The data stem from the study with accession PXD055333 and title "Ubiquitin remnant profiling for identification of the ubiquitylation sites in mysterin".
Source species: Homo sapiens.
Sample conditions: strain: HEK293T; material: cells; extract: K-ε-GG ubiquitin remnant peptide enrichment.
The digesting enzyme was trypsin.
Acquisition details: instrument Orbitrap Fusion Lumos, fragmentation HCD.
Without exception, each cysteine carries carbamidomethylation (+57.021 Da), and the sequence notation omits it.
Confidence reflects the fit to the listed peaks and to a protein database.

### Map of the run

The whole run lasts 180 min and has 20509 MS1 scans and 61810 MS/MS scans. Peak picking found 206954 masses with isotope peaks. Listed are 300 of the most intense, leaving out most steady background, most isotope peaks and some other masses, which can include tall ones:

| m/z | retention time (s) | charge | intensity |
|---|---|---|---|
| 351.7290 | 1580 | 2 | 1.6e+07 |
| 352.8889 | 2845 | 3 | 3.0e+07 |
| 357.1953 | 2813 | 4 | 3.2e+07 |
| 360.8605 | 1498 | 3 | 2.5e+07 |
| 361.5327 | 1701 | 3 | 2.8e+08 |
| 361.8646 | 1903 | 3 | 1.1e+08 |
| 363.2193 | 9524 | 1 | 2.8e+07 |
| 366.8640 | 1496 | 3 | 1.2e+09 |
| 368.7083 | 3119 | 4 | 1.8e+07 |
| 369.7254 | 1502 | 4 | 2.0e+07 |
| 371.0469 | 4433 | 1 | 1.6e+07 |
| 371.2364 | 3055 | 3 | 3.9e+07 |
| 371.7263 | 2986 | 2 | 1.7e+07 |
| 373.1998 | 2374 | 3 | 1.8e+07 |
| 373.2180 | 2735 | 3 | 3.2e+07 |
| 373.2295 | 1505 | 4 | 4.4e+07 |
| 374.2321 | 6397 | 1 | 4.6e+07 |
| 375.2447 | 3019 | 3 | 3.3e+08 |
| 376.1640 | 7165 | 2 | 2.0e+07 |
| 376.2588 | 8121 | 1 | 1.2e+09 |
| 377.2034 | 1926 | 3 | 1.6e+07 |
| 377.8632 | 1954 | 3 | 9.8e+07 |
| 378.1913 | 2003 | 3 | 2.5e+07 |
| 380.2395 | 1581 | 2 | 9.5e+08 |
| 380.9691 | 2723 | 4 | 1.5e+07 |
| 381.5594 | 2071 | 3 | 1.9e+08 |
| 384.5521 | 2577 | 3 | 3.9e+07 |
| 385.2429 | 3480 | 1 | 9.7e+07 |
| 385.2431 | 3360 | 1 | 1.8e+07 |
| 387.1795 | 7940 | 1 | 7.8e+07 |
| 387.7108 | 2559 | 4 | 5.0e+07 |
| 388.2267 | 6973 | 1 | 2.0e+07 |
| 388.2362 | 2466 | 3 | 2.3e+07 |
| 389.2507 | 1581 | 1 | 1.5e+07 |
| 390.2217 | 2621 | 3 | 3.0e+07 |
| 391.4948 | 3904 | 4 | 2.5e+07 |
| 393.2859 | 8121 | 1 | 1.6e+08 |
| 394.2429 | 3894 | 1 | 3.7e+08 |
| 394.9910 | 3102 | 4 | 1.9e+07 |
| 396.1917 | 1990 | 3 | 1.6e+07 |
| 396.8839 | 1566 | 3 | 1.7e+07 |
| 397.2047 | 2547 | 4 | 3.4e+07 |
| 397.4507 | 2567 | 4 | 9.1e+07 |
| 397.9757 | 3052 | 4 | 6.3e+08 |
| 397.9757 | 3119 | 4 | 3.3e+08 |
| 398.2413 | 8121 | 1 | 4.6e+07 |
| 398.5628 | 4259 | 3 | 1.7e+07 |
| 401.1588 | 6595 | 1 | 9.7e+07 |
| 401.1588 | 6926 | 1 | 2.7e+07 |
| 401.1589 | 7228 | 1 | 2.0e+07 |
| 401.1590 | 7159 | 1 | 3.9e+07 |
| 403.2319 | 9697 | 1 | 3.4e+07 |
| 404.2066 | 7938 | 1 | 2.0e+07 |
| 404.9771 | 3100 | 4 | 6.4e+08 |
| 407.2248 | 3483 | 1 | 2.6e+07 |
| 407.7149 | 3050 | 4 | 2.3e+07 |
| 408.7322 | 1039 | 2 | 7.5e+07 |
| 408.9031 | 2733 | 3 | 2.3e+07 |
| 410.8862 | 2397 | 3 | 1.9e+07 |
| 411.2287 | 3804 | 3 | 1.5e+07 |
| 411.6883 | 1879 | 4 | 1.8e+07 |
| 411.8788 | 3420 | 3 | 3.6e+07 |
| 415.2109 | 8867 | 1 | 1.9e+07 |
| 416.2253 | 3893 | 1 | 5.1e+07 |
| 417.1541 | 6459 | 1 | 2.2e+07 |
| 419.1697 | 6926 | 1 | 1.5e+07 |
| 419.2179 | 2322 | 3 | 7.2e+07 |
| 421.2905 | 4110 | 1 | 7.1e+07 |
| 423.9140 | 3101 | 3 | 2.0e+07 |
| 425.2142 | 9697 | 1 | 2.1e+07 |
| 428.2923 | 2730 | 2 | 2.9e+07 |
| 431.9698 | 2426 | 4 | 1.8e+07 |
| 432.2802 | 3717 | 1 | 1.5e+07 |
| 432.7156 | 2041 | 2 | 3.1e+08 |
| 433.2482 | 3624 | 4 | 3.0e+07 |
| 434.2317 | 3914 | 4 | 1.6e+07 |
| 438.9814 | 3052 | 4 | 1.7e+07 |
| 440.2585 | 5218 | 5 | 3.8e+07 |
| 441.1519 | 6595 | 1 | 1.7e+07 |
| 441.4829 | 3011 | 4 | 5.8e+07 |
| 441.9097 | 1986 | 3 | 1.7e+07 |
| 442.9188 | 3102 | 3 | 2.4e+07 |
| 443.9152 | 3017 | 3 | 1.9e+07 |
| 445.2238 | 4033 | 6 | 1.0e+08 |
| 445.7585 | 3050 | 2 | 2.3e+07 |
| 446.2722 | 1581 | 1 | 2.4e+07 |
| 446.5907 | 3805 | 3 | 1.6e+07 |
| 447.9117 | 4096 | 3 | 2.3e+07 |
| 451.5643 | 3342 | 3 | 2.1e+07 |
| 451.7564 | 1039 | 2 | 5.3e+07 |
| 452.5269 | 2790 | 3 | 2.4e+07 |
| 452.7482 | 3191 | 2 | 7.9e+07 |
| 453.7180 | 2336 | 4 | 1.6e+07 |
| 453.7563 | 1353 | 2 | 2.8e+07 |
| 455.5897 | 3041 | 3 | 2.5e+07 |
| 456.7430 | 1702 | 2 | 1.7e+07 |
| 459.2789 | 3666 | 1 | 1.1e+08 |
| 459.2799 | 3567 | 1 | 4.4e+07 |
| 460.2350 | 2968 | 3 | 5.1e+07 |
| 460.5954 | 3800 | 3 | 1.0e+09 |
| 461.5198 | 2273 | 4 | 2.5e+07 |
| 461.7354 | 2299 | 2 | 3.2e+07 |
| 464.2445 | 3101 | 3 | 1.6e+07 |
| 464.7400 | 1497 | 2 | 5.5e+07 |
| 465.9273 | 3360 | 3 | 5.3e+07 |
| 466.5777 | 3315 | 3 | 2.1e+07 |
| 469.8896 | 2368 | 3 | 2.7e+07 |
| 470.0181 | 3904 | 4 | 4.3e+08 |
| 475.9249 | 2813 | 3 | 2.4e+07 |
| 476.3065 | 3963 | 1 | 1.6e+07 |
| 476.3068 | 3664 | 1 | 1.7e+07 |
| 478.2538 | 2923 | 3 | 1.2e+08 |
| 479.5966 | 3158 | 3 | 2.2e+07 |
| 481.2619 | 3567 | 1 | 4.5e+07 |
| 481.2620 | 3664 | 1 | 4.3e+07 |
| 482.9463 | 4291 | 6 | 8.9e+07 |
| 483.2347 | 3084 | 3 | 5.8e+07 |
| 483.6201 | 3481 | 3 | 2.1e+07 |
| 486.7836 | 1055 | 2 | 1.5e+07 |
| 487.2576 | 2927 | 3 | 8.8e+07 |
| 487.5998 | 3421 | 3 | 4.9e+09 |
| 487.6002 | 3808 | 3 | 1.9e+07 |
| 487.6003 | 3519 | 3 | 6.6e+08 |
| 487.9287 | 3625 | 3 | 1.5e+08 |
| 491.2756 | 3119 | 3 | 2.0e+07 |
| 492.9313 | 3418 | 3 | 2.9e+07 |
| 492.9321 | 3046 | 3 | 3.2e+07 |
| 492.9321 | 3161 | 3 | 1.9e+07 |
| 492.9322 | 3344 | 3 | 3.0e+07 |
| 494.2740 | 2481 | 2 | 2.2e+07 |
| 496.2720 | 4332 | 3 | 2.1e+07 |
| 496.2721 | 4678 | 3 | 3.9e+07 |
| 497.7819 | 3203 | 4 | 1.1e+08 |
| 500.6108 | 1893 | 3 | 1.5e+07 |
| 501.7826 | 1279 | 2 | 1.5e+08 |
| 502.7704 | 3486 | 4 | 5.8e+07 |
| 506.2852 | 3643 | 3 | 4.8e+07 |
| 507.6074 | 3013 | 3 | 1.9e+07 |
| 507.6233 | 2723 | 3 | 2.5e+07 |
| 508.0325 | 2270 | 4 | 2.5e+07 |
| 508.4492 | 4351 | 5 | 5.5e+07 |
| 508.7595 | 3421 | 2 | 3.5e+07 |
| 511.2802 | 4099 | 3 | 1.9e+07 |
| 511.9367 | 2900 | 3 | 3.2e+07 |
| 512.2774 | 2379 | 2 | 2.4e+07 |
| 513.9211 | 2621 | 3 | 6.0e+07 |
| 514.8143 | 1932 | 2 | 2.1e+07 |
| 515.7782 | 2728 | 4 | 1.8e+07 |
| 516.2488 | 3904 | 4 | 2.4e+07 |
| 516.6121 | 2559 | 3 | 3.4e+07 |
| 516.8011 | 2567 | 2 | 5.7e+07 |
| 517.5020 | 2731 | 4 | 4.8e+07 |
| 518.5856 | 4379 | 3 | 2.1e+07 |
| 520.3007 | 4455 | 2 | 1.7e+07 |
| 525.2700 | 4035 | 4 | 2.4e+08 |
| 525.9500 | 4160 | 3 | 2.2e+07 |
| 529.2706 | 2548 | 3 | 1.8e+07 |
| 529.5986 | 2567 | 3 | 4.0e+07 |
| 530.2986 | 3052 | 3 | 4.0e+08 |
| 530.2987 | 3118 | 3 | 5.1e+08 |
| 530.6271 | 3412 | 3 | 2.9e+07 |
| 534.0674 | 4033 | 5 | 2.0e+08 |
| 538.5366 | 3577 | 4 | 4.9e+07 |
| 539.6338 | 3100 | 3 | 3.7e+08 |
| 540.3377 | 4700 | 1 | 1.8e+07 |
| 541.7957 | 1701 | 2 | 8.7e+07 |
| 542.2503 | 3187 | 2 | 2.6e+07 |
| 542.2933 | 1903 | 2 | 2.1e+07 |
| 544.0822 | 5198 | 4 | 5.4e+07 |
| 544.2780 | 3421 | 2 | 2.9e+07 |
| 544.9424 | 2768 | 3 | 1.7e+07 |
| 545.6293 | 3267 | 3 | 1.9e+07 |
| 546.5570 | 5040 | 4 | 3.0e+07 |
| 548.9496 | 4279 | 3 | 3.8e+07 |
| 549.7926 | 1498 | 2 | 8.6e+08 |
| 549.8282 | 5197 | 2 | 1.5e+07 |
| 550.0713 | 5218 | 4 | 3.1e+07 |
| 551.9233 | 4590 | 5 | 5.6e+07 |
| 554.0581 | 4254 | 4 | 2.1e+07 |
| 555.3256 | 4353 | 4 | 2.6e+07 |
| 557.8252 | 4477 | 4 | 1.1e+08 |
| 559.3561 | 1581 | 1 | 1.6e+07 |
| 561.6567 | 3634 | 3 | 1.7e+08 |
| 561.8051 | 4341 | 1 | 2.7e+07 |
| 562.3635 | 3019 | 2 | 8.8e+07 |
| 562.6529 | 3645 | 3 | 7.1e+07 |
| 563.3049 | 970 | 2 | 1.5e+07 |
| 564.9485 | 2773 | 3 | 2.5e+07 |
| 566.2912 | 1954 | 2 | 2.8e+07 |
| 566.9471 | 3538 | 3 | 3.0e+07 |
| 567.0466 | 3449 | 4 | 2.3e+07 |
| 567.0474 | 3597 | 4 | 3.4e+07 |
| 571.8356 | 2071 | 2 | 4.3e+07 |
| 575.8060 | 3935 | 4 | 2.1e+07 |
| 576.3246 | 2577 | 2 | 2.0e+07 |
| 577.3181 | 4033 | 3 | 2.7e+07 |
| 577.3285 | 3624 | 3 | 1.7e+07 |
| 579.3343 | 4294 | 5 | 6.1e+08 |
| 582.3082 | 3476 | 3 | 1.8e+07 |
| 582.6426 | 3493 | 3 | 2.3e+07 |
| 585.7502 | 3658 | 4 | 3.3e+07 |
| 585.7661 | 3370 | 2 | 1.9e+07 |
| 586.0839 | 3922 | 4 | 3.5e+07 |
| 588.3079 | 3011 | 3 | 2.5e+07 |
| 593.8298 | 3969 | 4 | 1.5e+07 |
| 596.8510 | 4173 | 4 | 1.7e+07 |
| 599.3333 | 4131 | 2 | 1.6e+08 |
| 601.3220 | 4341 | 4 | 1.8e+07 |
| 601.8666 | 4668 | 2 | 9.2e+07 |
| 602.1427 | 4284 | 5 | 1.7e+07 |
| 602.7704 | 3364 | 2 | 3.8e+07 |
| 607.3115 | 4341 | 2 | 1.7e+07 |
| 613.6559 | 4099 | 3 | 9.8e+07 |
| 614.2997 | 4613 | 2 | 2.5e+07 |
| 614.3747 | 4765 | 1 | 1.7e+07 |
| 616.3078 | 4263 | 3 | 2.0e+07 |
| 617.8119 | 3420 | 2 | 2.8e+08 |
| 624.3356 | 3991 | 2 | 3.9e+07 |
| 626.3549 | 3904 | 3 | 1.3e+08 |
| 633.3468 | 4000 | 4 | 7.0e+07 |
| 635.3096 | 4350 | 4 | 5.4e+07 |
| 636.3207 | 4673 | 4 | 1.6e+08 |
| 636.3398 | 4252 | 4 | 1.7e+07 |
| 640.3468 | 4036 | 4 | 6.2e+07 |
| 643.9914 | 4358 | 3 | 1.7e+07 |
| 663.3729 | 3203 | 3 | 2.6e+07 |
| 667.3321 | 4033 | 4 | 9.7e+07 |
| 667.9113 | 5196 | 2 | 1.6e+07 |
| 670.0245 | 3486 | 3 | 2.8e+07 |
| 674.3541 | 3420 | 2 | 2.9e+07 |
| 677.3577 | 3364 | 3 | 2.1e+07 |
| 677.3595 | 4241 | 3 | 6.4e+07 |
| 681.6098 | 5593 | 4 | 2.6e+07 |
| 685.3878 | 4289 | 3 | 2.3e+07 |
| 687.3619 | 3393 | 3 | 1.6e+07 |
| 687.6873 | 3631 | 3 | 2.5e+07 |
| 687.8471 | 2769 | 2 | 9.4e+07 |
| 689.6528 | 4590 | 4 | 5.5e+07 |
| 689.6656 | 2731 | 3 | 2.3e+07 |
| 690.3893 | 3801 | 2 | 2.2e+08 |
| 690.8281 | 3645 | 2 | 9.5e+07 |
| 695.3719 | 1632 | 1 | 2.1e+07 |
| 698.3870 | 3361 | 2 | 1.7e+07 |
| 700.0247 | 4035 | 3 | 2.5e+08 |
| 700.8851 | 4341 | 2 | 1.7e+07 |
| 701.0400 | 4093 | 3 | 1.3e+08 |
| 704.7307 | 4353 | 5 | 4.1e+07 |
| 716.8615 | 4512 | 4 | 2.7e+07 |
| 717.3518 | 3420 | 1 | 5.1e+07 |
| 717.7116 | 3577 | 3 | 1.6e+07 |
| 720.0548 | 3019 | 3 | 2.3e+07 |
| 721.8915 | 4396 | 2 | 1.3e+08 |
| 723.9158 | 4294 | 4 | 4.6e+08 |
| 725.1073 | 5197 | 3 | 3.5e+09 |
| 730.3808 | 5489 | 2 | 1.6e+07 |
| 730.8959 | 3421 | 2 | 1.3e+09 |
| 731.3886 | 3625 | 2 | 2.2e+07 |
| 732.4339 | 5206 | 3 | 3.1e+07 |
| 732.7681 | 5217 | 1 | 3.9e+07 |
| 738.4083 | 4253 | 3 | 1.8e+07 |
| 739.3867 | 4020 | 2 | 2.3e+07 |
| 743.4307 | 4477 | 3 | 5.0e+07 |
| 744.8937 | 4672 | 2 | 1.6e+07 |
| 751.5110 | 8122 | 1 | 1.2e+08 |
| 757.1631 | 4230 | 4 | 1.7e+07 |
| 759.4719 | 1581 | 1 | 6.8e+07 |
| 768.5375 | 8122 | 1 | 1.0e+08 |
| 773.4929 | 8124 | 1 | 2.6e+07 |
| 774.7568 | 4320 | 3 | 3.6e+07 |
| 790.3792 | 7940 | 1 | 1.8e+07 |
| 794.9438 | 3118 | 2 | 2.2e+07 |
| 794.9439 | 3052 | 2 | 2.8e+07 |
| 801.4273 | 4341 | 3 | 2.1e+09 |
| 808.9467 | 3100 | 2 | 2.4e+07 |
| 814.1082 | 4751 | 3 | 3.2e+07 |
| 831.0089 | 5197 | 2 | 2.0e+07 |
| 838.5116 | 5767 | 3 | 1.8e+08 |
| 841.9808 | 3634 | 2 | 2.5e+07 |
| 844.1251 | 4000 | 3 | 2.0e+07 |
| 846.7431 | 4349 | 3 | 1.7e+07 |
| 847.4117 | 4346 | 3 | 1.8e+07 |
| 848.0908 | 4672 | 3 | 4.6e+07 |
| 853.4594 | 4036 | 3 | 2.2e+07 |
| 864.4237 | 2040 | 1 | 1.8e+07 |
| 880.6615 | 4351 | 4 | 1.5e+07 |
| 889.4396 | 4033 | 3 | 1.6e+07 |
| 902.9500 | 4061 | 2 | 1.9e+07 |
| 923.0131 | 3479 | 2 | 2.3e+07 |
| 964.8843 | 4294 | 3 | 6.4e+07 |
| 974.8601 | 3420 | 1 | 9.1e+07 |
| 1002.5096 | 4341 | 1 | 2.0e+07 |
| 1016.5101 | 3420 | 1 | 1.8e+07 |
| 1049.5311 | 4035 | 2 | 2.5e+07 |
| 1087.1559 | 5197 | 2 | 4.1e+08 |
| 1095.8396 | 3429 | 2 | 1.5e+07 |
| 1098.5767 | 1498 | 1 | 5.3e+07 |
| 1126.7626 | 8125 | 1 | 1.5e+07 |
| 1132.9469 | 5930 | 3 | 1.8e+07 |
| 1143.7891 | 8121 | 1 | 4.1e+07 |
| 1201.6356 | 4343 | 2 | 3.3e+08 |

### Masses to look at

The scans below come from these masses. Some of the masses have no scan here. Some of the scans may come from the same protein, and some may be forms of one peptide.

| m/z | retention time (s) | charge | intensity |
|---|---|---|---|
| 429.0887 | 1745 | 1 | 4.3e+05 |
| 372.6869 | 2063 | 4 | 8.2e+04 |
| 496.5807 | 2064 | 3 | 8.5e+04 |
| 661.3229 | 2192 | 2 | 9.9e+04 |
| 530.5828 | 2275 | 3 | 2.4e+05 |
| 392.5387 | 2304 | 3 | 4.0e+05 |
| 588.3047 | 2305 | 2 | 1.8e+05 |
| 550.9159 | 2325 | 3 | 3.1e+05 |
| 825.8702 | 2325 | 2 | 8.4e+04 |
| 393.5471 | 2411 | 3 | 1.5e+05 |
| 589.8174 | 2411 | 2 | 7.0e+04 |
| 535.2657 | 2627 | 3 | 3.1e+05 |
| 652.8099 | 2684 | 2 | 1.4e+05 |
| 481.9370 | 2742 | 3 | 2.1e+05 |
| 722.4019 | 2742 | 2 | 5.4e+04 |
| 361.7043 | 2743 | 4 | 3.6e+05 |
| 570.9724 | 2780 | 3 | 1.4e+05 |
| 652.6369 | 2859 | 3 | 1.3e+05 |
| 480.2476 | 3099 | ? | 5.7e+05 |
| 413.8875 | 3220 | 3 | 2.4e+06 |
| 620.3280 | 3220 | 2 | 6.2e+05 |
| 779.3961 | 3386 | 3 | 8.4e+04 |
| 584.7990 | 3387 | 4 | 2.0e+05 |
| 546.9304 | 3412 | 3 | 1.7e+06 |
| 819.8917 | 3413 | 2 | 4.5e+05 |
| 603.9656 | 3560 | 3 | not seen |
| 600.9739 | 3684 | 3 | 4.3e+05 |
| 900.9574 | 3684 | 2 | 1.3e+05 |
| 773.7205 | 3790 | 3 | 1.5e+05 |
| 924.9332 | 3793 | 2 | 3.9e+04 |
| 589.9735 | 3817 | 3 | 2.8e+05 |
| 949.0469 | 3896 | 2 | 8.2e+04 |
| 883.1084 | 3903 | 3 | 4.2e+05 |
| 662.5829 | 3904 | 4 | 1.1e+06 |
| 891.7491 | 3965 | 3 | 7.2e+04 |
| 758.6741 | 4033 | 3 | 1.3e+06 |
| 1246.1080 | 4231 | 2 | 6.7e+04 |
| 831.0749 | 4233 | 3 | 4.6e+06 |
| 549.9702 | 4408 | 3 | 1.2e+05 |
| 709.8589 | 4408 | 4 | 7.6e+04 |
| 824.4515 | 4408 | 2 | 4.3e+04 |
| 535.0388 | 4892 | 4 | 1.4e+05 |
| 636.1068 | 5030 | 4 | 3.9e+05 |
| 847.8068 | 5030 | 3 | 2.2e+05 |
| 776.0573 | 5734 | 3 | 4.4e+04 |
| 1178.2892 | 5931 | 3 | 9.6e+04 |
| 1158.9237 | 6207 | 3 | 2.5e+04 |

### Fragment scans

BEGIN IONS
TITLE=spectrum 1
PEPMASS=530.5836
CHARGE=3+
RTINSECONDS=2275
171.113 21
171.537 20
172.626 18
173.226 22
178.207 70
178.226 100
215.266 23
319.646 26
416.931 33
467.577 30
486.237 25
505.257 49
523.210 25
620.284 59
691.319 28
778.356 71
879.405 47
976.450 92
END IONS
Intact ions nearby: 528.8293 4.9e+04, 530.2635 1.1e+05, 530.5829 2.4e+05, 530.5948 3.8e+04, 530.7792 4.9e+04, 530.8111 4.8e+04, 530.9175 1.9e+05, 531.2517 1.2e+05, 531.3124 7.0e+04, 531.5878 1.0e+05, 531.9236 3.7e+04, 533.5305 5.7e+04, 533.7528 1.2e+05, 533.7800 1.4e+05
Top hit: GADQK[GG]PTSADCAVR
Chance of being right: 0.90
From: SURP and G-patch domain-containing protein 2 (SUGP2, Q8IX01)
Ion assignments: 171.113 internal AV, 505.257 y4, 620.284 y5, 691.319 y6, 778.356 y7, 879.405 y8, 976.450 y9

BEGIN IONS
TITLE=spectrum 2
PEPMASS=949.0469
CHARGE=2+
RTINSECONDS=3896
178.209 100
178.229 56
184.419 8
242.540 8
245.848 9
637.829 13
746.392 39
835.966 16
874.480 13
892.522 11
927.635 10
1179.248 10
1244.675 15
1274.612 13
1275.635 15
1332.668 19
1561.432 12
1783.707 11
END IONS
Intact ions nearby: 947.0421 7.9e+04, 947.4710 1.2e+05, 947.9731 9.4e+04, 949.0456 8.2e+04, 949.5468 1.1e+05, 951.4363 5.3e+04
Top hit: ILLAELEQLKGQGK[GG]SR
Chance of being right: 0.90
From: Vimentin (VIM, P08670)
Ion assignments: 746.392 y6, 835.966 y14(2+), 874.480 y7, 1244.675 y10

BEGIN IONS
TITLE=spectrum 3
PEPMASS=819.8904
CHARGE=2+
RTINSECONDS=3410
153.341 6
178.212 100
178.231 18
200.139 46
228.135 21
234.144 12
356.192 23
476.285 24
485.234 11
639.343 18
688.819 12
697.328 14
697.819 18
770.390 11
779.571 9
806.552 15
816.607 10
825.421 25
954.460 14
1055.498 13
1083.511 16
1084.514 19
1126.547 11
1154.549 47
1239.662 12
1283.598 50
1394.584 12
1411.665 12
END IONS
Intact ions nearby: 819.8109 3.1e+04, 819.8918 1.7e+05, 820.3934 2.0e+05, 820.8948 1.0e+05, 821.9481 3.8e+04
Top hit: NLQEAEEWYK[GG]SK
Chance of being right: 0.99
From: Vimentin (VIM, P08670) (or a close relative)
Ion assignments: 200.139 a2, 228.135 b2, 234.144 y2, 356.192 b3, 476.285 y3, 485.234 b4, 639.343 y4, 697.328 y10-18(2+), 697.819 y10-17(2+), 825.421 y5, 954.460 y6, 1083.511 y7, 1084.514 y7 M+1, 1154.549 y8, 1283.598 y9, 1411.665 y10

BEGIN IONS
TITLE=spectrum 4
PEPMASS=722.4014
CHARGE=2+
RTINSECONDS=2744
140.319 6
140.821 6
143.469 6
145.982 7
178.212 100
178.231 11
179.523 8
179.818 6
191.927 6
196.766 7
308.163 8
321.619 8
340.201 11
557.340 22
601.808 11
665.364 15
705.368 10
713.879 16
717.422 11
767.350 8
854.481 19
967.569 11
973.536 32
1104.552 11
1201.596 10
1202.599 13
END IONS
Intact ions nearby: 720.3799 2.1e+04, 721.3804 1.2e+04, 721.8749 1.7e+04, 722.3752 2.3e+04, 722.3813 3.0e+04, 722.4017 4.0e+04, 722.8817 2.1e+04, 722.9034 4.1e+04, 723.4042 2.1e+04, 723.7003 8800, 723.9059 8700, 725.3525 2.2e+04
Top hit: VTEFLHQSK[GG]LK
Chance of being right: 0.80
Also possible: VTEFLHQSKLK[GG] (0.10)
Too few site-determining ions to place the modification firmly.
From: Progesterone-induced-blocking factor 1 (PIBF1, Q8WXW3)
Ion assignments, assuming the first: 713.879 prec-17(2+), 717.422 y5, 854.481 y6, 967.569 y7

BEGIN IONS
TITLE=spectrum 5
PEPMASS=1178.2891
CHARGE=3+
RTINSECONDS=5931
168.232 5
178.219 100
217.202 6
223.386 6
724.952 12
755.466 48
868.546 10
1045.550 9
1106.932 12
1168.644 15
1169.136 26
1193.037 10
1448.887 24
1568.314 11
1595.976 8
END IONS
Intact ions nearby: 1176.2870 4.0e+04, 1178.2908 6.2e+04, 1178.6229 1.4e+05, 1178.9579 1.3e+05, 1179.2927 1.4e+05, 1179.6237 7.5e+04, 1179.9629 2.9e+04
Top hit: NTPSPDVTLGTNPGTEDIQFPIQK[GG]IPLGLDLK
Chance of being right: 0.60
From: SURP and G-patch domain-containing protein 2 (SUGP2, Q8IX01), if the peptide is right
Ion assignments: 724.952 y12(2+), 755.466 y7, 868.546 y8, 1168.644 y20(2+), 1169.136 y20(2+) M+1, 1448.887 y12, 1595.976 y13

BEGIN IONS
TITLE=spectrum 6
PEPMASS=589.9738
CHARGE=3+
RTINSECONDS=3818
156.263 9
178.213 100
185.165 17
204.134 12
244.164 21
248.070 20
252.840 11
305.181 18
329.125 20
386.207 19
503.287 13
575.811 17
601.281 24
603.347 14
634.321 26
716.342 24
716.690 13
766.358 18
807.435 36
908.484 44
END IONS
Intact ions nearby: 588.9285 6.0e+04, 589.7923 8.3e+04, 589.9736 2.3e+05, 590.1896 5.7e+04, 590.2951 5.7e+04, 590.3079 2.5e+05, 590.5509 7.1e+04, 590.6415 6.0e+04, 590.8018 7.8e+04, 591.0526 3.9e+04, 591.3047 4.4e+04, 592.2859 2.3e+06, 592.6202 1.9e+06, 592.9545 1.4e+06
Top hit: CSVASIK[GG]TGFQAVTGK
Chance of being right: 0.90
From: Eukaryotic translation initiation factor 2 subunit 2 (EIF2S2, P20042)
Ion assignments: 204.134 y2, 248.070 b2, 305.181 y3, 329.125 b3-18, 575.811 y10(2+), 603.347 y6, 807.435 y8, 908.484 y9

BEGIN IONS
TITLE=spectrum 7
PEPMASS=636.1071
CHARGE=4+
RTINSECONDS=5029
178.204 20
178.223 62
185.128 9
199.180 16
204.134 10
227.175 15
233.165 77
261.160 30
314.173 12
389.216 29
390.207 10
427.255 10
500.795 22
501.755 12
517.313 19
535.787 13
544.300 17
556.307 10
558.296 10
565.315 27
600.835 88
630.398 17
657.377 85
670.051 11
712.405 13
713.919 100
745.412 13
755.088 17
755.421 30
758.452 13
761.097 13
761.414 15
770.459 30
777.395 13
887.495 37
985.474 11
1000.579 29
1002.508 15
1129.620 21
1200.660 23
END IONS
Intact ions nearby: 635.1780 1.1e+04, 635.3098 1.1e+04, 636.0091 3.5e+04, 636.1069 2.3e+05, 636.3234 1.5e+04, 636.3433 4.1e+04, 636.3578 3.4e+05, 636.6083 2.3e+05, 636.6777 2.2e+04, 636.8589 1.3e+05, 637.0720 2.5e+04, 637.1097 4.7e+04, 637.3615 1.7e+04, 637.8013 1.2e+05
Top hit: FLEQQNK[GG]ILLAELEQLKGQGK
Chance of being right: 0.99
From: Vimentin (VIM, P08670)
Ion assignments: 185.128 internal LA, 199.180 internal IL-28, 204.134 y2, 227.175 internal IL, 233.165 a2, 261.160 b2, 314.173 internal LAE, 389.216 y4, 390.207 b3, 427.255 internal LLAE, 500.795 y9(2+), 501.755 b7(2+), 517.313 y5, 556.307 y10-18(2+), 558.296 b8(2+), 565.315 y10(2+), 600.835 y11(2+), 630.398 y6, 657.377 y12(2+), 713.919 y13(2+), 758.452 y7, 761.097 y19(3+), 770.459 y14(2+), 887.495 y8, 985.474 b7-17, 1000.579 y9, 1002.508 b7, 1129.620 y10, 1200.660 y11

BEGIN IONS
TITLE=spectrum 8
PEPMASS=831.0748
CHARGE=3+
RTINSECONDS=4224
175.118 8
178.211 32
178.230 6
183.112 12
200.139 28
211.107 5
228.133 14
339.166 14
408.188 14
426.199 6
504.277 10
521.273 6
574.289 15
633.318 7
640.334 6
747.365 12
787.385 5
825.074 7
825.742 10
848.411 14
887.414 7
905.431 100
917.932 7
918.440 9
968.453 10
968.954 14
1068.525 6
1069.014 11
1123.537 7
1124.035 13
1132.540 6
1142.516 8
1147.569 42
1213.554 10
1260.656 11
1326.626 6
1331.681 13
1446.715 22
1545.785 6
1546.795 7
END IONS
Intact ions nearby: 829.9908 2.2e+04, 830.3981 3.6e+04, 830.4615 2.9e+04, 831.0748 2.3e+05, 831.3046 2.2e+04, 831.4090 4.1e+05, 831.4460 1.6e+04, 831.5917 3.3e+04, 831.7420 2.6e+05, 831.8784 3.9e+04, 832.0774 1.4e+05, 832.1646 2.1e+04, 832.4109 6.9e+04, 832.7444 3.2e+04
Top hit: QVQSLTCEVDALK[GG]GTNESLER
Chance of being right: 0.99
From: Vimentin (VIM, P08670)
Ion assignments: 175.118 y1, 200.139 a2, 211.107 b2-17, 228.133 b2, 339.166 b3-17, 426.199 b4-17, 504.277 y4, 574.289 y9(2+), 633.318 y5, 640.334 b6-17, 747.365 y6, 825.074 prec-18(3+), 848.411 y7, 887.414 y8-18, 905.431 y8, 917.932 y15(2+), 918.440 y15(2+) M+1, 968.453 y16(2+), 968.954 y16(2+) M+1, 1068.525 y18(2+), 1123.537 y19-18(2+), 1124.035 y19-17(2+), 1132.540 y19(2+), 1142.516 b10-18, 1147.569 y9, 1213.554 b11-18, 1260.656 y10, 1326.626 b12-18, 1331.681 y11, 1446.715 y12, 1545.785 y13, 1546.795 y13 M+1

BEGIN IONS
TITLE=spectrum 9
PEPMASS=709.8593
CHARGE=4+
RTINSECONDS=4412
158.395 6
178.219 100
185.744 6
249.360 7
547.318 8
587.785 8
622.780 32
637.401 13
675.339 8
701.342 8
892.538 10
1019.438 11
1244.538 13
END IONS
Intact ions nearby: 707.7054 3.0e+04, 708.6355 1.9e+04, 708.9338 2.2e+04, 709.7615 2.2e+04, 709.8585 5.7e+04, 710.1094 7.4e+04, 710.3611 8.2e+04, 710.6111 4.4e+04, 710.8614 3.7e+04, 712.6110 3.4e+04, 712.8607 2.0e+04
Top hit: KAPLNIPGTPVLEDFPQNDDEK[GG]ER
Chance of being right: 0.60
From: Condensin complex subunit 2 (NCAPH, Q15003), if the peptide is right
Ion assignments: 622.780 y9(2+), 637.401 b6, 675.339 y4, 892.538 b9, 1019.438 y7, 1244.538 y9

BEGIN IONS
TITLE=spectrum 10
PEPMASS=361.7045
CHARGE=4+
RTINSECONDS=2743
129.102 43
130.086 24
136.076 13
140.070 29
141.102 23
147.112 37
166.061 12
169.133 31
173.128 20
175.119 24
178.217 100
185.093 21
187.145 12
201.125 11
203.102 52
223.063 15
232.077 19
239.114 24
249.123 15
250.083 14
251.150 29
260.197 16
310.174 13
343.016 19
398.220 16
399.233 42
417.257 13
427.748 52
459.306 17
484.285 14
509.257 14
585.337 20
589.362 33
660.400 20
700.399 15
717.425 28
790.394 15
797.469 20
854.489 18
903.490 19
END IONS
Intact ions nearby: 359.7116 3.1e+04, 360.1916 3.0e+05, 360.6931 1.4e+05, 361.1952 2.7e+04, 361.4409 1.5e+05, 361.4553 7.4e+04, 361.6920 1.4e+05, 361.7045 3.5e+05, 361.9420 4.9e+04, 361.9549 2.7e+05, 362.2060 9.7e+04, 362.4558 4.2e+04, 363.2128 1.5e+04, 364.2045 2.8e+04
Top hit: VTEFLHQSK[GG]LK
Chance of being right: 0.99
From: Progesterone-induced-blocking factor 1 (PIBF1, Q8WXW3)
Ion assignments: 129.102 y1-18, 130.086 y1-17, 147.112 y1, 173.128 a2, 201.125 b2, 260.197 y2, 398.220 internal FLH, 427.748 y6(2+), 484.285 y7(2+), 589.362 y4, 700.399 y5-17, 717.425 y5, 854.489 y6

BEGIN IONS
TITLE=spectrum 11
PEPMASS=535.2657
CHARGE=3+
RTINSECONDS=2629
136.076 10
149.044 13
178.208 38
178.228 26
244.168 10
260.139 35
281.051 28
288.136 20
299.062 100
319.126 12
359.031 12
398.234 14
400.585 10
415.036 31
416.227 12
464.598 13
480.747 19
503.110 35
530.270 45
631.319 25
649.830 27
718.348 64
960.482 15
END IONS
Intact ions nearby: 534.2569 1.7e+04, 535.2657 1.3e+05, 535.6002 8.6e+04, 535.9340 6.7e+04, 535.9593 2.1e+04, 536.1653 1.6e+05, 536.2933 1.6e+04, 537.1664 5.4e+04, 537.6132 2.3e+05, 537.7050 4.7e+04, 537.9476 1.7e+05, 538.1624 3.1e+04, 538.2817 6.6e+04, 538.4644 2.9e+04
Top hit: TWEQVK[GG]STGGPSGR
Chance of being right: 0.90
From: Kelch domain-containing protein 4 (KLHDC4, Q8TBB5)
Ion assignments: 260.139 a2, 288.136 b2, 416.227 y4, 480.747 y9(2+), 530.270 y6, 631.319 y7, 649.830 y12-18(2+), 718.348 y8, 960.482 y9

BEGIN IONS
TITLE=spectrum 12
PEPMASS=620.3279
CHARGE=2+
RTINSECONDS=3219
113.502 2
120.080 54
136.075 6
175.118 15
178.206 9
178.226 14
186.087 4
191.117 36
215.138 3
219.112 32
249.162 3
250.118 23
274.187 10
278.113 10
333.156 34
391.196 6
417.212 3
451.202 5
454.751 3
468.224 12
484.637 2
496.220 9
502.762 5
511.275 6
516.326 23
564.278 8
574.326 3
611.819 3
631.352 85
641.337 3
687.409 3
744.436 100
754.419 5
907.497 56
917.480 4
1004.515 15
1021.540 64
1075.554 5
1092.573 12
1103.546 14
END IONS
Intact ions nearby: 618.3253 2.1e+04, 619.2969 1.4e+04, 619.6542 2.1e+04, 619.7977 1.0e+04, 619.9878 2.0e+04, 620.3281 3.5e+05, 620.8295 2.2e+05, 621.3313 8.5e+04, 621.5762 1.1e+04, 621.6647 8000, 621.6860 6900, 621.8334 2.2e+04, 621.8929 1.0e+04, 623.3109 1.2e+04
Top hit: FANYIDK[GG]VR
Chance of being right: 0.99
From: Vimentin (VIM, P08670)
Ion assignments: 120.080 Imm-F, 136.075 Imm-Y, 175.118 y1, 186.087 internal AN, 191.117 a2, 219.112 b2, 250.118 internal NY-28, 274.187 y2, 278.113 internal NY, 333.156 b3, 391.196 internal NYI, 468.224 a4, 496.220 b4, 502.762 y7-17(2+), 511.275 y7(2+), 516.326 y3, 611.819 prec-17(2+), 631.352 y4, 744.436 y5, 907.497 y6, 1004.515 y7-17, 1021.540 y7, 1075.554 y8-17, 1092.573 y8

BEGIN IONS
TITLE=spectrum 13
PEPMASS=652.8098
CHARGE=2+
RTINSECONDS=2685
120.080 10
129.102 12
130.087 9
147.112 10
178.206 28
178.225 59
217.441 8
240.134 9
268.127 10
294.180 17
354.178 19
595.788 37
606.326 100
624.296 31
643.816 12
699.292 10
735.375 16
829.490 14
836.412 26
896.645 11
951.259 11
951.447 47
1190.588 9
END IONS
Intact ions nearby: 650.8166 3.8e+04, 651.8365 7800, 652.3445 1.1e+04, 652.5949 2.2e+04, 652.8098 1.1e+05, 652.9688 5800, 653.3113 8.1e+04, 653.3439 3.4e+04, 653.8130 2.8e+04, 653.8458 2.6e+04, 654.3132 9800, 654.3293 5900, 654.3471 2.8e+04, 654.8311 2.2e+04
Top hit: [Gln->pyro-Glu]-QK[GG]DTEPTNFK
Chance of being right: 0.99
From: Condensin complex subunit 2 (NCAPH, Q15003)
Ion assignments: 120.080 Imm-F, 129.102 y1-18, 130.087 y1-17, 147.112 y1, 294.180 y2, 354.178 b2, 606.326 y5, 699.292 b5, 735.375 y6, 836.412 y7, 951.447 y8

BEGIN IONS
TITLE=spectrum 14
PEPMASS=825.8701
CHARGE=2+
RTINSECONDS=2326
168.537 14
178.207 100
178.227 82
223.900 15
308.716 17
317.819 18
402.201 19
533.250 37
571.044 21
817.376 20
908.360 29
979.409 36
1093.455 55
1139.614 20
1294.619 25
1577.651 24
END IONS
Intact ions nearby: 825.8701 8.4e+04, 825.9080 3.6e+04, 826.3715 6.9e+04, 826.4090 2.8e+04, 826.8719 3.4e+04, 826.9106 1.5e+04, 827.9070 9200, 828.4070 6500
Top hit: DSLK[GG]NANTCPTCR
Chance of being right: 0.90
From: E3 ubiquitin-protein ligase RNF4 (RNF4, P78317)
Ion assignments: 533.250 y4, 908.360 y7, 979.409 y8, 1093.455 y9

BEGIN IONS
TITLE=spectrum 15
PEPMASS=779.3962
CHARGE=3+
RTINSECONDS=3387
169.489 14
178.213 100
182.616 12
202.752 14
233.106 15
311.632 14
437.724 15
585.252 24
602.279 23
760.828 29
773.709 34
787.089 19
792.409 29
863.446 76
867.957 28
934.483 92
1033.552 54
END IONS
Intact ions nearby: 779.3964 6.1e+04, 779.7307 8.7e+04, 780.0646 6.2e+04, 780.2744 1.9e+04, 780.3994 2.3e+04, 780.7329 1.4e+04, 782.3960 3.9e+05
Top hit: QKDTEPTNFK[GG]VAAGTLDASTK
Chance of being right: 0.90
From: Condensin complex subunit 2 (NCAPH, Q15003)
Ion assignments: 585.252 b5-17, 602.279 b5, 792.409 y8, 863.446 y9, 867.957 y16(2+), 934.483 y10, 1033.552 y11

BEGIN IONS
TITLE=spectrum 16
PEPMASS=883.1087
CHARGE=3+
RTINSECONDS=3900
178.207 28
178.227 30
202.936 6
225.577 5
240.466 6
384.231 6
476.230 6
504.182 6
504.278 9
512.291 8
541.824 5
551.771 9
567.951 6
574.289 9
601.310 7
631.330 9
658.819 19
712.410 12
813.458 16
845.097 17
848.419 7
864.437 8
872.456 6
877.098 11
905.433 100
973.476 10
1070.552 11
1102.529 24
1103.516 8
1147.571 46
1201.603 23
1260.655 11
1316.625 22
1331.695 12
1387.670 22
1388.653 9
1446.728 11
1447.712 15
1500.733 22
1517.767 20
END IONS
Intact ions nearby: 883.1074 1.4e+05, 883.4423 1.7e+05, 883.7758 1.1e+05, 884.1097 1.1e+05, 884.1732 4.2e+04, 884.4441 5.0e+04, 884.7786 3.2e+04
Against scan 8, this peptide measures about 156.10 Da heavier. Shared peaks include that scan's y4, y7, y8, y9, y9(2+), y10, y11 and y12. Moved by the same mass: that scan's b2 to 384.231 (b3 here).
Top hit: RQVQSLTCEVDALK[GG]GTNESLER
Chance of being right: 0.99
From: Vimentin (VIM, P08670)
Ion assignments: 384.231 b3, 504.278 y4, 512.291 b4, 551.771 b9(2+), 574.289 y9(2+), 601.310 b10(2+), 658.819 b11(2+), 712.410 b6, 813.458 b7, 848.419 y7, 877.098 prec-18(3+), 905.433 y8, 973.476 b8, 1102.529 b9, 1147.571 y9, 1201.603 b10, 1260.655 y10, 1316.625 b11, 1331.695 y11, 1387.670 b12, 1446.728 y12, 1500.733 b13

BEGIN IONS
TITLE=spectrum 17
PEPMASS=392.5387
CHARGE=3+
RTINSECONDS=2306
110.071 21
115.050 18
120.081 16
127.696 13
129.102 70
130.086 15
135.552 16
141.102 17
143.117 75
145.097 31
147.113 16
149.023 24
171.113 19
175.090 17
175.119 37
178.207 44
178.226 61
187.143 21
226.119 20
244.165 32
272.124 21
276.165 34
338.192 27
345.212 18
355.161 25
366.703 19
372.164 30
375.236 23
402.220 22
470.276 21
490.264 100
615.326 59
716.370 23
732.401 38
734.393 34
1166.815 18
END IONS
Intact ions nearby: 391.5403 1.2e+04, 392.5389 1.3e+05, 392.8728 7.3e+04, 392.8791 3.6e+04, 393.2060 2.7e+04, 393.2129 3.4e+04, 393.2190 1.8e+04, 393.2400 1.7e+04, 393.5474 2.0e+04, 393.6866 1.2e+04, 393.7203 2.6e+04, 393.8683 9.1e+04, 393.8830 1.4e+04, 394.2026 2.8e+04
Top hit: DGVTAK[GG]DVTR
Chance of being right: 0.99
From: S-adenosylmethionine decarboxylase proenzyme (AMD1, P17707)
Ion assignments: 175.119 y1, 272.124 b3, 276.165 y2, 355.161 b4-18, 366.703 y5(2+), 375.236 y3, 402.220 y6(2+), 490.264 y4, 732.401 y5

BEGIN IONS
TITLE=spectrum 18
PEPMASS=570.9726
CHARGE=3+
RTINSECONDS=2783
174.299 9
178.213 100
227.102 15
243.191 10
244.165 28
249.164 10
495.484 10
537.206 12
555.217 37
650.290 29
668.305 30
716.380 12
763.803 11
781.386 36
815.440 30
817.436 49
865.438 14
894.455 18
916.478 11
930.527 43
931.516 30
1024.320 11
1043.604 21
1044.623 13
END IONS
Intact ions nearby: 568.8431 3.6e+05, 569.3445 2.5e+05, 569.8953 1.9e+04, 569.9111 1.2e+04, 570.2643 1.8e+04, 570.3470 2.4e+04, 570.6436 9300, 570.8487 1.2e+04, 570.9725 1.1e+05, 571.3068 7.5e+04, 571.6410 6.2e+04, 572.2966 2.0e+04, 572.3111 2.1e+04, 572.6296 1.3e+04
Top hit: HSENSLLLTK[GG]TEPK
Chance of being right: 0.90
From: Progesterone-induced-blocking factor 1 (PIBF1, Q8WXW3)
Ion assignments: 227.102 internal EP, 244.165 y2, 537.206 b5-18, 555.217 b5, 650.290 b6-18, 668.305 b6, 716.380 y5, 781.386 b7, 817.436 y6, 894.455 b8, 930.527 y7, 1043.604 y8

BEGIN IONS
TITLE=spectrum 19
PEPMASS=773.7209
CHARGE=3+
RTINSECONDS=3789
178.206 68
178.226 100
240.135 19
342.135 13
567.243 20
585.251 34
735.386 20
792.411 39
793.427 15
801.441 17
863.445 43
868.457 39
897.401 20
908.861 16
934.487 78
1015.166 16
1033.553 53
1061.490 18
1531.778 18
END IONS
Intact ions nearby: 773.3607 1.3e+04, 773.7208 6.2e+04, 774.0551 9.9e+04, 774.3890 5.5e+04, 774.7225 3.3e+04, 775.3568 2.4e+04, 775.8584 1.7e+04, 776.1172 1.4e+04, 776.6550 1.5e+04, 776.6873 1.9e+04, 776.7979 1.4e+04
Relative to scan 15, this peptide measures about 17.03 Da lighter. The peaks in common include that scan's y8, y9, y10 and y11. Shifted by that mass: scan 15's b5 to 585.251.
Top hit: [Gln->pyro-Glu]-QKDTEPTNFK[GG]VAAGTLDASTK
Chance of being right: 0.90
From: Condensin complex subunit 2 (NCAPH, Q15003)
Ion assignments: 240.135 b2, 567.243 b5-18, 585.251 b5, 735.386 y7, 792.411 y8, 863.445 y9, 897.401 b8, 934.487 y10, 1033.553 y11

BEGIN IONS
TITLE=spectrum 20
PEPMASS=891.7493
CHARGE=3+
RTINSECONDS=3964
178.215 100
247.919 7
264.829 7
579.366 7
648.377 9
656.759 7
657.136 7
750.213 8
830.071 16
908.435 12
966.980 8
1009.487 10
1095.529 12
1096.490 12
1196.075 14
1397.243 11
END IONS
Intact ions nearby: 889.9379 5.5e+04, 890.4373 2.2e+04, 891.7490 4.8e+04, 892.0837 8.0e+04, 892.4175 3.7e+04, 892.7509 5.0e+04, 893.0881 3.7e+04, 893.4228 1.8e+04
Top hit: DAPSLEEVEGHVADGSATEMGTTK[GG]K
Chance of being right: 0.55
From: Condensin complex subunit 2 (NCAPH, Q15003), if the peptide is right
Ion assignments: 648.377 y5, 908.435 y7, 1009.487 y8

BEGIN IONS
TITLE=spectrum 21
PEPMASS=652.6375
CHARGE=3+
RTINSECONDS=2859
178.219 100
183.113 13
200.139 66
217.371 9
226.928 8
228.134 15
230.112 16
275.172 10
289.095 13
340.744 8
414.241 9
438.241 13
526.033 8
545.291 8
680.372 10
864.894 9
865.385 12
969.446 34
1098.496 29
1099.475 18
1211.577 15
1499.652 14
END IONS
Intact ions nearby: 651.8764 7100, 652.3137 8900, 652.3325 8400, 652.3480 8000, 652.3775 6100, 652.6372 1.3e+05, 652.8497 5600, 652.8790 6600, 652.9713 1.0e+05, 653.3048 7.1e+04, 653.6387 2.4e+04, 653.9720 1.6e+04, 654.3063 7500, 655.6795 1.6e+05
Top hit: NLTQCQLECEK[GG]YQK
Chance of being right: 0.99
From: Progesterone-induced-blocking factor 1 (PIBF1, Q8WXW3)
Ion assignments: 200.139 a2, 228.134 b2, 230.112 internal TQ, 275.172 y2, 289.095 internal QC, 438.241 y3, 680.372 y4, 864.894 y12(2+), 969.446 y6, 1098.496 y7, 1211.577 y8, 1499.652 y10

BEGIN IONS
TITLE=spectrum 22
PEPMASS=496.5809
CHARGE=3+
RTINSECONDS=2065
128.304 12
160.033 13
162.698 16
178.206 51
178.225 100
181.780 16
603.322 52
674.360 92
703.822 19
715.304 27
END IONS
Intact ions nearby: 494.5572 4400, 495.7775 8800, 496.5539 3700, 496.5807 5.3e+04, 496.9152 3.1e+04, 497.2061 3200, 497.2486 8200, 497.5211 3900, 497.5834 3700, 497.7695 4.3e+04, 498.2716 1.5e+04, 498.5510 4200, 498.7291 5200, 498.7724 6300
Top hit: EKNPDMVAGEK[GG]R
Chance of being right: 0.90
From: Eukaryotic translation initiation factor 2 subunit 2 (EIF2S2, P20042)
Ion assignments: 603.322 y4, 674.360 y5, 715.304 b6

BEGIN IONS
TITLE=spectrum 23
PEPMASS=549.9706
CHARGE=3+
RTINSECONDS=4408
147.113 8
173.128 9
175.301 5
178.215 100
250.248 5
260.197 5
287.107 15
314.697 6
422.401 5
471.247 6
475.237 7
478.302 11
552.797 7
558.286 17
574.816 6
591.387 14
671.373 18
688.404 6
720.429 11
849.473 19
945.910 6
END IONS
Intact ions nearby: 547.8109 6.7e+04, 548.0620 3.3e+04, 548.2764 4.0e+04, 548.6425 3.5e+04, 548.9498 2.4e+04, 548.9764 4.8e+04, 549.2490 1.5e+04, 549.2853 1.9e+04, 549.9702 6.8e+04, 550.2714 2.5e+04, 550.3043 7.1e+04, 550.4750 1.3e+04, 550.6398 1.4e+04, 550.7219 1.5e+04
Top hit: K[GG]VESLQEEIAFLK
Chance of being right: 0.99
From: Vimentin (VIM, P08670)
Ion assignments: 147.113 y1, 260.197 y2, 478.302 y4, 558.286 b4, 591.387 y5, 671.373 b5, 720.429 y6, 849.473 y7

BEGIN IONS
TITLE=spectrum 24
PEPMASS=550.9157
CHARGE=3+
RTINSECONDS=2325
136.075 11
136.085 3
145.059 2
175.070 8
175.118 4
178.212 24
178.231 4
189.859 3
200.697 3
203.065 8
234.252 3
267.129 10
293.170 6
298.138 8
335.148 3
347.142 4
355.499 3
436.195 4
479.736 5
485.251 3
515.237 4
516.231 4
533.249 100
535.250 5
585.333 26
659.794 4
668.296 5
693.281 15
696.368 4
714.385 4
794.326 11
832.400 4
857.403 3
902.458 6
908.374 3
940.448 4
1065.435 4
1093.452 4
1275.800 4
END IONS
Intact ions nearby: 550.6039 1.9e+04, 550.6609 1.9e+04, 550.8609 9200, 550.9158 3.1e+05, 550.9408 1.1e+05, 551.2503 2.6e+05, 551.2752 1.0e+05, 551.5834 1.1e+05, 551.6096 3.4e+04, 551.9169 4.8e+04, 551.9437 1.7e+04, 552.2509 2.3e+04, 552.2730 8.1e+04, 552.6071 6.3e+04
The same neutral mass as scan 14, in a different charge state and at about the same time. Recurring here: scan 14's y4, y7 and y9.
Top hit: DSLK[GG]NANTCPTCR
Chance of being right: 0.99
From: E3 ubiquitin-protein ligase RNF4 (RNF4, P78317)
Ion assignments: 175.070 a2, 175.118 y1, 203.065 b2, 267.129 y4(2+), 298.138 b3-18, 335.148 y2, 347.142 y5(2+), 436.195 y3, 479.736 b8(2+), 515.237 y4-18, 533.249 y4, 668.296 y10(2+), 693.281 y5, 794.326 y6, 857.403 b7, 908.374 y7, 940.448 b8-18, 1093.452 y9

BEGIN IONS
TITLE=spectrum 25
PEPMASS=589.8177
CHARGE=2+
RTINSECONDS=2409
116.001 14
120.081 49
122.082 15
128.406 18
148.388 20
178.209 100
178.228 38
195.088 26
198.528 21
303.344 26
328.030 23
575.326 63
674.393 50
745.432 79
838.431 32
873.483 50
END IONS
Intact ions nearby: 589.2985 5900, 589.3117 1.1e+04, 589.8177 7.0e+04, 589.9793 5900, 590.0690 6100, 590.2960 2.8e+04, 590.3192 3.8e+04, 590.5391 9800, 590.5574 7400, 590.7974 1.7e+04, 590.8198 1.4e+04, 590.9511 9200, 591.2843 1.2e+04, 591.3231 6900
Top hit: TGFQAVTGK[GG]R
Chance of being right: 0.90
From: Eukaryotic translation initiation factor 2 subunit 2 (EIF2S2, P20042)
Ion assignments: 120.081 Imm-F, 575.326 y4, 674.393 y5, 745.432 y6, 873.483 y7

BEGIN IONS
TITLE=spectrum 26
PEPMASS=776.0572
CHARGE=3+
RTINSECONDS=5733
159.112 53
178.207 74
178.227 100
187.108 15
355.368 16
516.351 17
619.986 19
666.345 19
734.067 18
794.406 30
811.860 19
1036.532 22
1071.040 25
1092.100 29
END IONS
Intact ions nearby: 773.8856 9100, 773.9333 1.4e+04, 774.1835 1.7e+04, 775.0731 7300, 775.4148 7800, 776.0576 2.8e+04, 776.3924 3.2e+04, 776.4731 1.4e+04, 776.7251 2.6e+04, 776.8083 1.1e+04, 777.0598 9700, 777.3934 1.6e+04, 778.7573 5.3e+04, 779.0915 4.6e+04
Top hit: SVYENDVLEQLK[GG]QALYGDK
Chance of being right: 0.60
From: Regulation of nuclear pre-mRNA domain-containing protein 1A (RPRD1A, Q96P16), if the peptide is right
Ion assignments: 159.112 a2, 187.108 b2, 666.345 y6, 794.406 y7, 1036.532 y8

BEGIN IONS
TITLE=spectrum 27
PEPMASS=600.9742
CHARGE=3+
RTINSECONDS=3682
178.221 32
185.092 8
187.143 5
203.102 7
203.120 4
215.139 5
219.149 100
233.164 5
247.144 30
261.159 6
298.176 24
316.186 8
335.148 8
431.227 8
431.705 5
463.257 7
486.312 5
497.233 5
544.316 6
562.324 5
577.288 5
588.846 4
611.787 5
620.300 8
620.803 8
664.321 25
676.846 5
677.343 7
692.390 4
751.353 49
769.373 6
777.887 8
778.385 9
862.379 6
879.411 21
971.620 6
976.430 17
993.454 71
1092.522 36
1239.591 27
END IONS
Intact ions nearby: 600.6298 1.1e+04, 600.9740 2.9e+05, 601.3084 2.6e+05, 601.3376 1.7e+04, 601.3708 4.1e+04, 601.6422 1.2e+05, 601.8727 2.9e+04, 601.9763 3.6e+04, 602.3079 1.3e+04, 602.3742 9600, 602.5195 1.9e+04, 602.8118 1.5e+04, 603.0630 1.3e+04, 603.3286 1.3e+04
Top hit: FVTTLFVNQSSK[GG]CR
Chance of being right: 0.99
From: S-adenosylmethionine decarboxylase proenzyme (AMD1, P17707)
Ion assignments: 185.092 internal TT-18, 187.143 internal TL-28, 203.102 internal TT, 215.139 internal TL, 219.149 a2, 233.164 internal LF-28, 247.144 b2, 261.159 internal LF, 298.176 internal TTL-18, 316.186 internal TTL, 335.148 y2, 431.227 b4-18, 463.257 internal TTLF, 497.233 y7(2+), 544.316 b5-18, 562.324 b5, 577.288 y3, 611.787 y9-17(2+), 620.300 y9(2+), 620.803 y9(2+) M+1, 664.321 y4, 676.846 y10(2+), 677.343 y10(2+) M+1, 751.353 y5, 769.373 y12-17(2+), 777.887 y12(2+), 778.385 y12(2+) M+1, 862.379 y6-17, 879.411 y6, 976.430 y7-17, 993.454 y7, 1092.522 y8, 1239.591 y9

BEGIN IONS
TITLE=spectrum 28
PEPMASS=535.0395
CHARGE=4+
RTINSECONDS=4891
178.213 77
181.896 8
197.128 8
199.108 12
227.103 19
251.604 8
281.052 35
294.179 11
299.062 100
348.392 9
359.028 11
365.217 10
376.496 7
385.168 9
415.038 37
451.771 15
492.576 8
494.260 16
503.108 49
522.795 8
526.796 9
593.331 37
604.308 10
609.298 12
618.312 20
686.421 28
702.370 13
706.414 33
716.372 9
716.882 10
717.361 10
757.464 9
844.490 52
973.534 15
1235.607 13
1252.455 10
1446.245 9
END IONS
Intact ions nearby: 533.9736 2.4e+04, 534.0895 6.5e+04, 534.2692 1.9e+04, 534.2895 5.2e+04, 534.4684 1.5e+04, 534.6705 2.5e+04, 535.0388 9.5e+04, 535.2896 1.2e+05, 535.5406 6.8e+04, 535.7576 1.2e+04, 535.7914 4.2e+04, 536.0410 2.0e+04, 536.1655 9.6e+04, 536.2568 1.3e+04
Top hit: K[GG]GPEFTKDFAPVIVEAFK
Chance of being right: 0.45
Also possible: KGPEFTK[GG]DFAPVIVEAFK (0.45)
Too few site-determining ions to place the modification firmly.
From: Regulation of nuclear pre-mRNA domain-containing protein 1A (RPRD1A, Q96P16)
Ion assignments, assuming the first: 294.179 y2, 365.217 y3, 451.771 y8(2+), 494.260 y4, 593.331 y5, 609.298 b10-18(2+), 618.312 b10(2+), 706.414 y6, 716.372 b12(2+), 1235.607 b10

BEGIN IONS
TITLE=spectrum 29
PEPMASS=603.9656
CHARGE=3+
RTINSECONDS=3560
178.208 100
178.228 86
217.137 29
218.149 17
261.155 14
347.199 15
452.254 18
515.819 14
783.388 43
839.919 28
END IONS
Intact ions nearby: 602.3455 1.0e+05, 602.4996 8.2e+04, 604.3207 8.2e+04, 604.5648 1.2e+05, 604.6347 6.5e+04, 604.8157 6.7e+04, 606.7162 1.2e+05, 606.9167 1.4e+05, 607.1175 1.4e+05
Top hit: MLK[GG]EWEKFQEEAK
Chance of being right: 0.60
Also possible: MLKEWEK[GG]FQEEAK (0.25)
Too few site-determining ions to place the modification firmly.
From: Threonine--tRNA ligase 1, cytoplasmic (TARS1, P26639)
Ion assignments, assuming the first: 217.137 a2, 218.149 y2, 347.199 y3, 783.388 y11(2+), 839.919 y12(2+)

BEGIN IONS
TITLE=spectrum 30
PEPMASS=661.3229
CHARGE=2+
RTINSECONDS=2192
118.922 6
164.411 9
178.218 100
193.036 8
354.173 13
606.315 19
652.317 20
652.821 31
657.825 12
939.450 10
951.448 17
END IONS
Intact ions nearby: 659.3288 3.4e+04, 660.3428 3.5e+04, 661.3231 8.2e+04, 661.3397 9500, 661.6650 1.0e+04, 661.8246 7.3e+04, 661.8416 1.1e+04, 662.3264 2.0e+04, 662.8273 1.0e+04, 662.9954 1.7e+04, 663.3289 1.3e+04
Top hit: QK[GG]DTEPTNFK
Chance of being right: 0.60
From: Condensin complex subunit 2 (NCAPH, Q15003), if the peptide is right
Ion assignments: 354.173 b2-17, 606.315 y5, 652.317 prec-18(2+), 652.821 prec-17(2+), 951.448 y8

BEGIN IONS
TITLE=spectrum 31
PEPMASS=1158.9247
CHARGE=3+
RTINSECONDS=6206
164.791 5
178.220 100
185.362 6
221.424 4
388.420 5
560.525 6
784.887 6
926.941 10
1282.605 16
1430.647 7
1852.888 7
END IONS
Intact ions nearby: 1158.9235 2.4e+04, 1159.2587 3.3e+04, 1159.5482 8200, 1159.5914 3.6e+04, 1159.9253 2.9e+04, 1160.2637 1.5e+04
Top hit: QEK[GG]ILEAVGLQDIAPSPAAFPNFEDSTLFGR
Chance of being right: 0.60
From: SURP and G-patch domain-containing protein 2 (SUGP2, Q8IX01), if the peptide is right
Ion assignments: 926.941 y17(2+), 1282.605 y11, 1852.888 y17

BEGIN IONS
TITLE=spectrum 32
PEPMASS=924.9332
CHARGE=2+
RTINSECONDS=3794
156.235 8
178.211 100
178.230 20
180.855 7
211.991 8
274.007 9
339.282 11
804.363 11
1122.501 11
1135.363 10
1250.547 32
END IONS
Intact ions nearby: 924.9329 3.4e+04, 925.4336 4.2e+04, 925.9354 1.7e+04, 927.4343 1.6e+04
Top hit: LQDEIQNMK[GG]EEMAR
Chance of being right: 0.60
From: Vimentin (VIM, P08670), if the peptide is right
Ion assignments: 804.363 y12(2+), 1122.501 y8, 1250.547 y9

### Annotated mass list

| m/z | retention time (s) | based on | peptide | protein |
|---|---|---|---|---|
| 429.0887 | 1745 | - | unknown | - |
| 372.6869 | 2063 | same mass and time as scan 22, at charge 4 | EKNPDMVAGEK[GG]R | EIF2S2 |
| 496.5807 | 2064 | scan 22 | EKNPDMVAGEK[GG]R | EIF2S2 |
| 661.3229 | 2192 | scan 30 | QK[GG]DTEPTNFK (uncertain) | NCAPH, if the peptide is right |
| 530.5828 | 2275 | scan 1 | GADQK[GG]PTSADCAVR | SUGP2 |
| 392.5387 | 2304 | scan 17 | DGVTAK[GG]DVTR | AMD1 |
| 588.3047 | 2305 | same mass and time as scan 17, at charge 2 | DGVTAK[GG]DVTR | AMD1 |
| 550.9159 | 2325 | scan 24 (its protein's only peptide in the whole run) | DSLK[GG]NANTCPTCR | RNF4 (rests on one peptide) |
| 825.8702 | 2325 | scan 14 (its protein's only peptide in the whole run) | DSLK[GG]NANTCPTCR | RNF4 (rests on one peptide) |
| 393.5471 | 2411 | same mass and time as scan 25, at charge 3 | TGFQAVTGK[GG]R | EIF2S2 |
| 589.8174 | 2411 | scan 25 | TGFQAVTGK[GG]R | EIF2S2 |
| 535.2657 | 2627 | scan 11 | TWEQVK[GG]STGGPSGR | KLHDC4 |
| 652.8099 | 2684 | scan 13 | [Gln->pyro-Glu]-QK[GG]DTEPTNFK | NCAPH |
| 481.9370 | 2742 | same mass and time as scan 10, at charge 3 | VTEFLHQSK[GG]LK | PIBF1 |
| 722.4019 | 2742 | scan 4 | VTEFLHQSK[GG]LK (site uncertain) | PIBF1 |
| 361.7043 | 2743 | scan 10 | VTEFLHQSK[GG]LK | PIBF1 |
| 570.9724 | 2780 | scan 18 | HSENSLLLTK[GG]TEPK | PIBF1 |
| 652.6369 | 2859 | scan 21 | NLTQCQLECEK[GG]YQK | PIBF1 |
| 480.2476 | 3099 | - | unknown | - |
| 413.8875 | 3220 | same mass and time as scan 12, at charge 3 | FANYIDK[GG]VR | VIM |
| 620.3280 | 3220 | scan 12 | FANYIDK[GG]VR | VIM |
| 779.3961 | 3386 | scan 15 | QKDTEPTNFK[GG]VAAGTLDASTK | NCAPH |
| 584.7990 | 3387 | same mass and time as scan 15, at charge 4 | QKDTEPTNFK[GG]VAAGTLDASTK | NCAPH |
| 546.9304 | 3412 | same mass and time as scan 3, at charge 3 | NLQEAEEWYK[GG]SK | VIM (or a close relative) |
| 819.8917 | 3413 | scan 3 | NLQEAEEWYK[GG]SK | VIM (or a close relative) |
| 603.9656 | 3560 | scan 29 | MLK[GG]EWEKFQEEAK (site uncertain) | TARS1 |
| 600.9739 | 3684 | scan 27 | FVTTLFVNQSSK[GG]CR | AMD1 |
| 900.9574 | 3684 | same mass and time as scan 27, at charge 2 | FVTTLFVNQSSK[GG]CR | AMD1 |
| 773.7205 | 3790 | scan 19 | [Gln->pyro-Glu]-QKDTEPTNFK[GG]VAAGTLDASTK | NCAPH |
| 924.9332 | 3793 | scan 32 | LQDEIQNMK[GG]EEMAR (uncertain) | VIM, if the peptide is right |
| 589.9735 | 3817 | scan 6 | CSVASIK[GG]TGFQAVTGK | EIF2S2 |
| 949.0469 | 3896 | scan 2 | ILLAELEQLKGQGK[GG]SR | VIM |
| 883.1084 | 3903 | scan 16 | RQVQSLTCEVDALK[GG]GTNESLER | VIM |
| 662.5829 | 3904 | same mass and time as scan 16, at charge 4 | RQVQSLTCEVDALK[GG]GTNESLER | VIM |
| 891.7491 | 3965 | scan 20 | DAPSLEEVEGHVADGSATEMGTTK[GG]K (uncertain) | NCAPH, if the peptide is right |
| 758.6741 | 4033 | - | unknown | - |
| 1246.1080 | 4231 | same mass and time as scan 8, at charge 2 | QVQSLTCEVDALK[GG]GTNESLER | VIM |
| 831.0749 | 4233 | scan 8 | QVQSLTCEVDALK[GG]GTNESLER | VIM |
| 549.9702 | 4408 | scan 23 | K[GG]VESLQEEIAFLK | VIM |
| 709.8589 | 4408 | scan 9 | KAPLNIPGTPVLEDFPQNDDEK[GG]ER (uncertain) | NCAPH, if the peptide is right |
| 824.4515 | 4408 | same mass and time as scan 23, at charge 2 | K[GG]VESLQEEIAFLK | VIM |
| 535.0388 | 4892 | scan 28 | K[GG]GPEFTKDFAPVIVEAFK (site uncertain) | RPRD1A |
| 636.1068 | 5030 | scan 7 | FLEQQNK[GG]ILLAELEQLKGQGK | VIM |
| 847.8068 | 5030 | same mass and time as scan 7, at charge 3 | FLEQQNK[GG]ILLAELEQLKGQGK | VIM |
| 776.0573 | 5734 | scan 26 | SVYENDVLEQLK[GG]QALYGDK (uncertain) | RPRD1A, if the peptide is right |
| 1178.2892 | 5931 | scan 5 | NTPSPDVTLGTNPGTEDIQFPIQK[GG]IPLGLDLK (uncertain) | SUGP2, if the peptide is right |
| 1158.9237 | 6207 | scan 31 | QEK[GG]ILEAVGLQDIAPSPAAFPNFEDSTLFGR (uncertain) | SUGP2, if the peptide is right |

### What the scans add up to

- Scans 2, 3, 7, 8, 12, 16 and 23: 7 peptides of Vimentin (VIM, P08670). These scans cover residues 114-145, 223-235, 283-294 and 321-342 of its 466 residues. 1 of the peptides could also come from a close relative. Scan 32 may belong here too.
- Scans 4, 10, 18 and 21: 3 peptides of Progesterone-induced-blocking factor 1 (PIBF1, Q8WXW3). These scans cover residues 453-463, 480-493 and 699-712 of its 757 residues.
- Scans 6, 22 and 25: 3 peptides of Eukaryotic translation initiation factor 2 subunit 2 (EIF2S2, P20042). These scans cover residues 189-200 and 309-325 of its 333 residues.
- Scans 13, 15 and 19: 2 peptides of Condensin complex subunit 2 (NCAPH, Q15003). These scans cover residues 143-163 of its 741 residues. Scans 9, 20 and 30 may belong here too.
- Scans 17 and 27: 2 peptides of S-adenosylmethionine decarboxylase proenzyme (AMD1, P17707). These scans cover residues 196-205 and 280-293 of its 334 residues.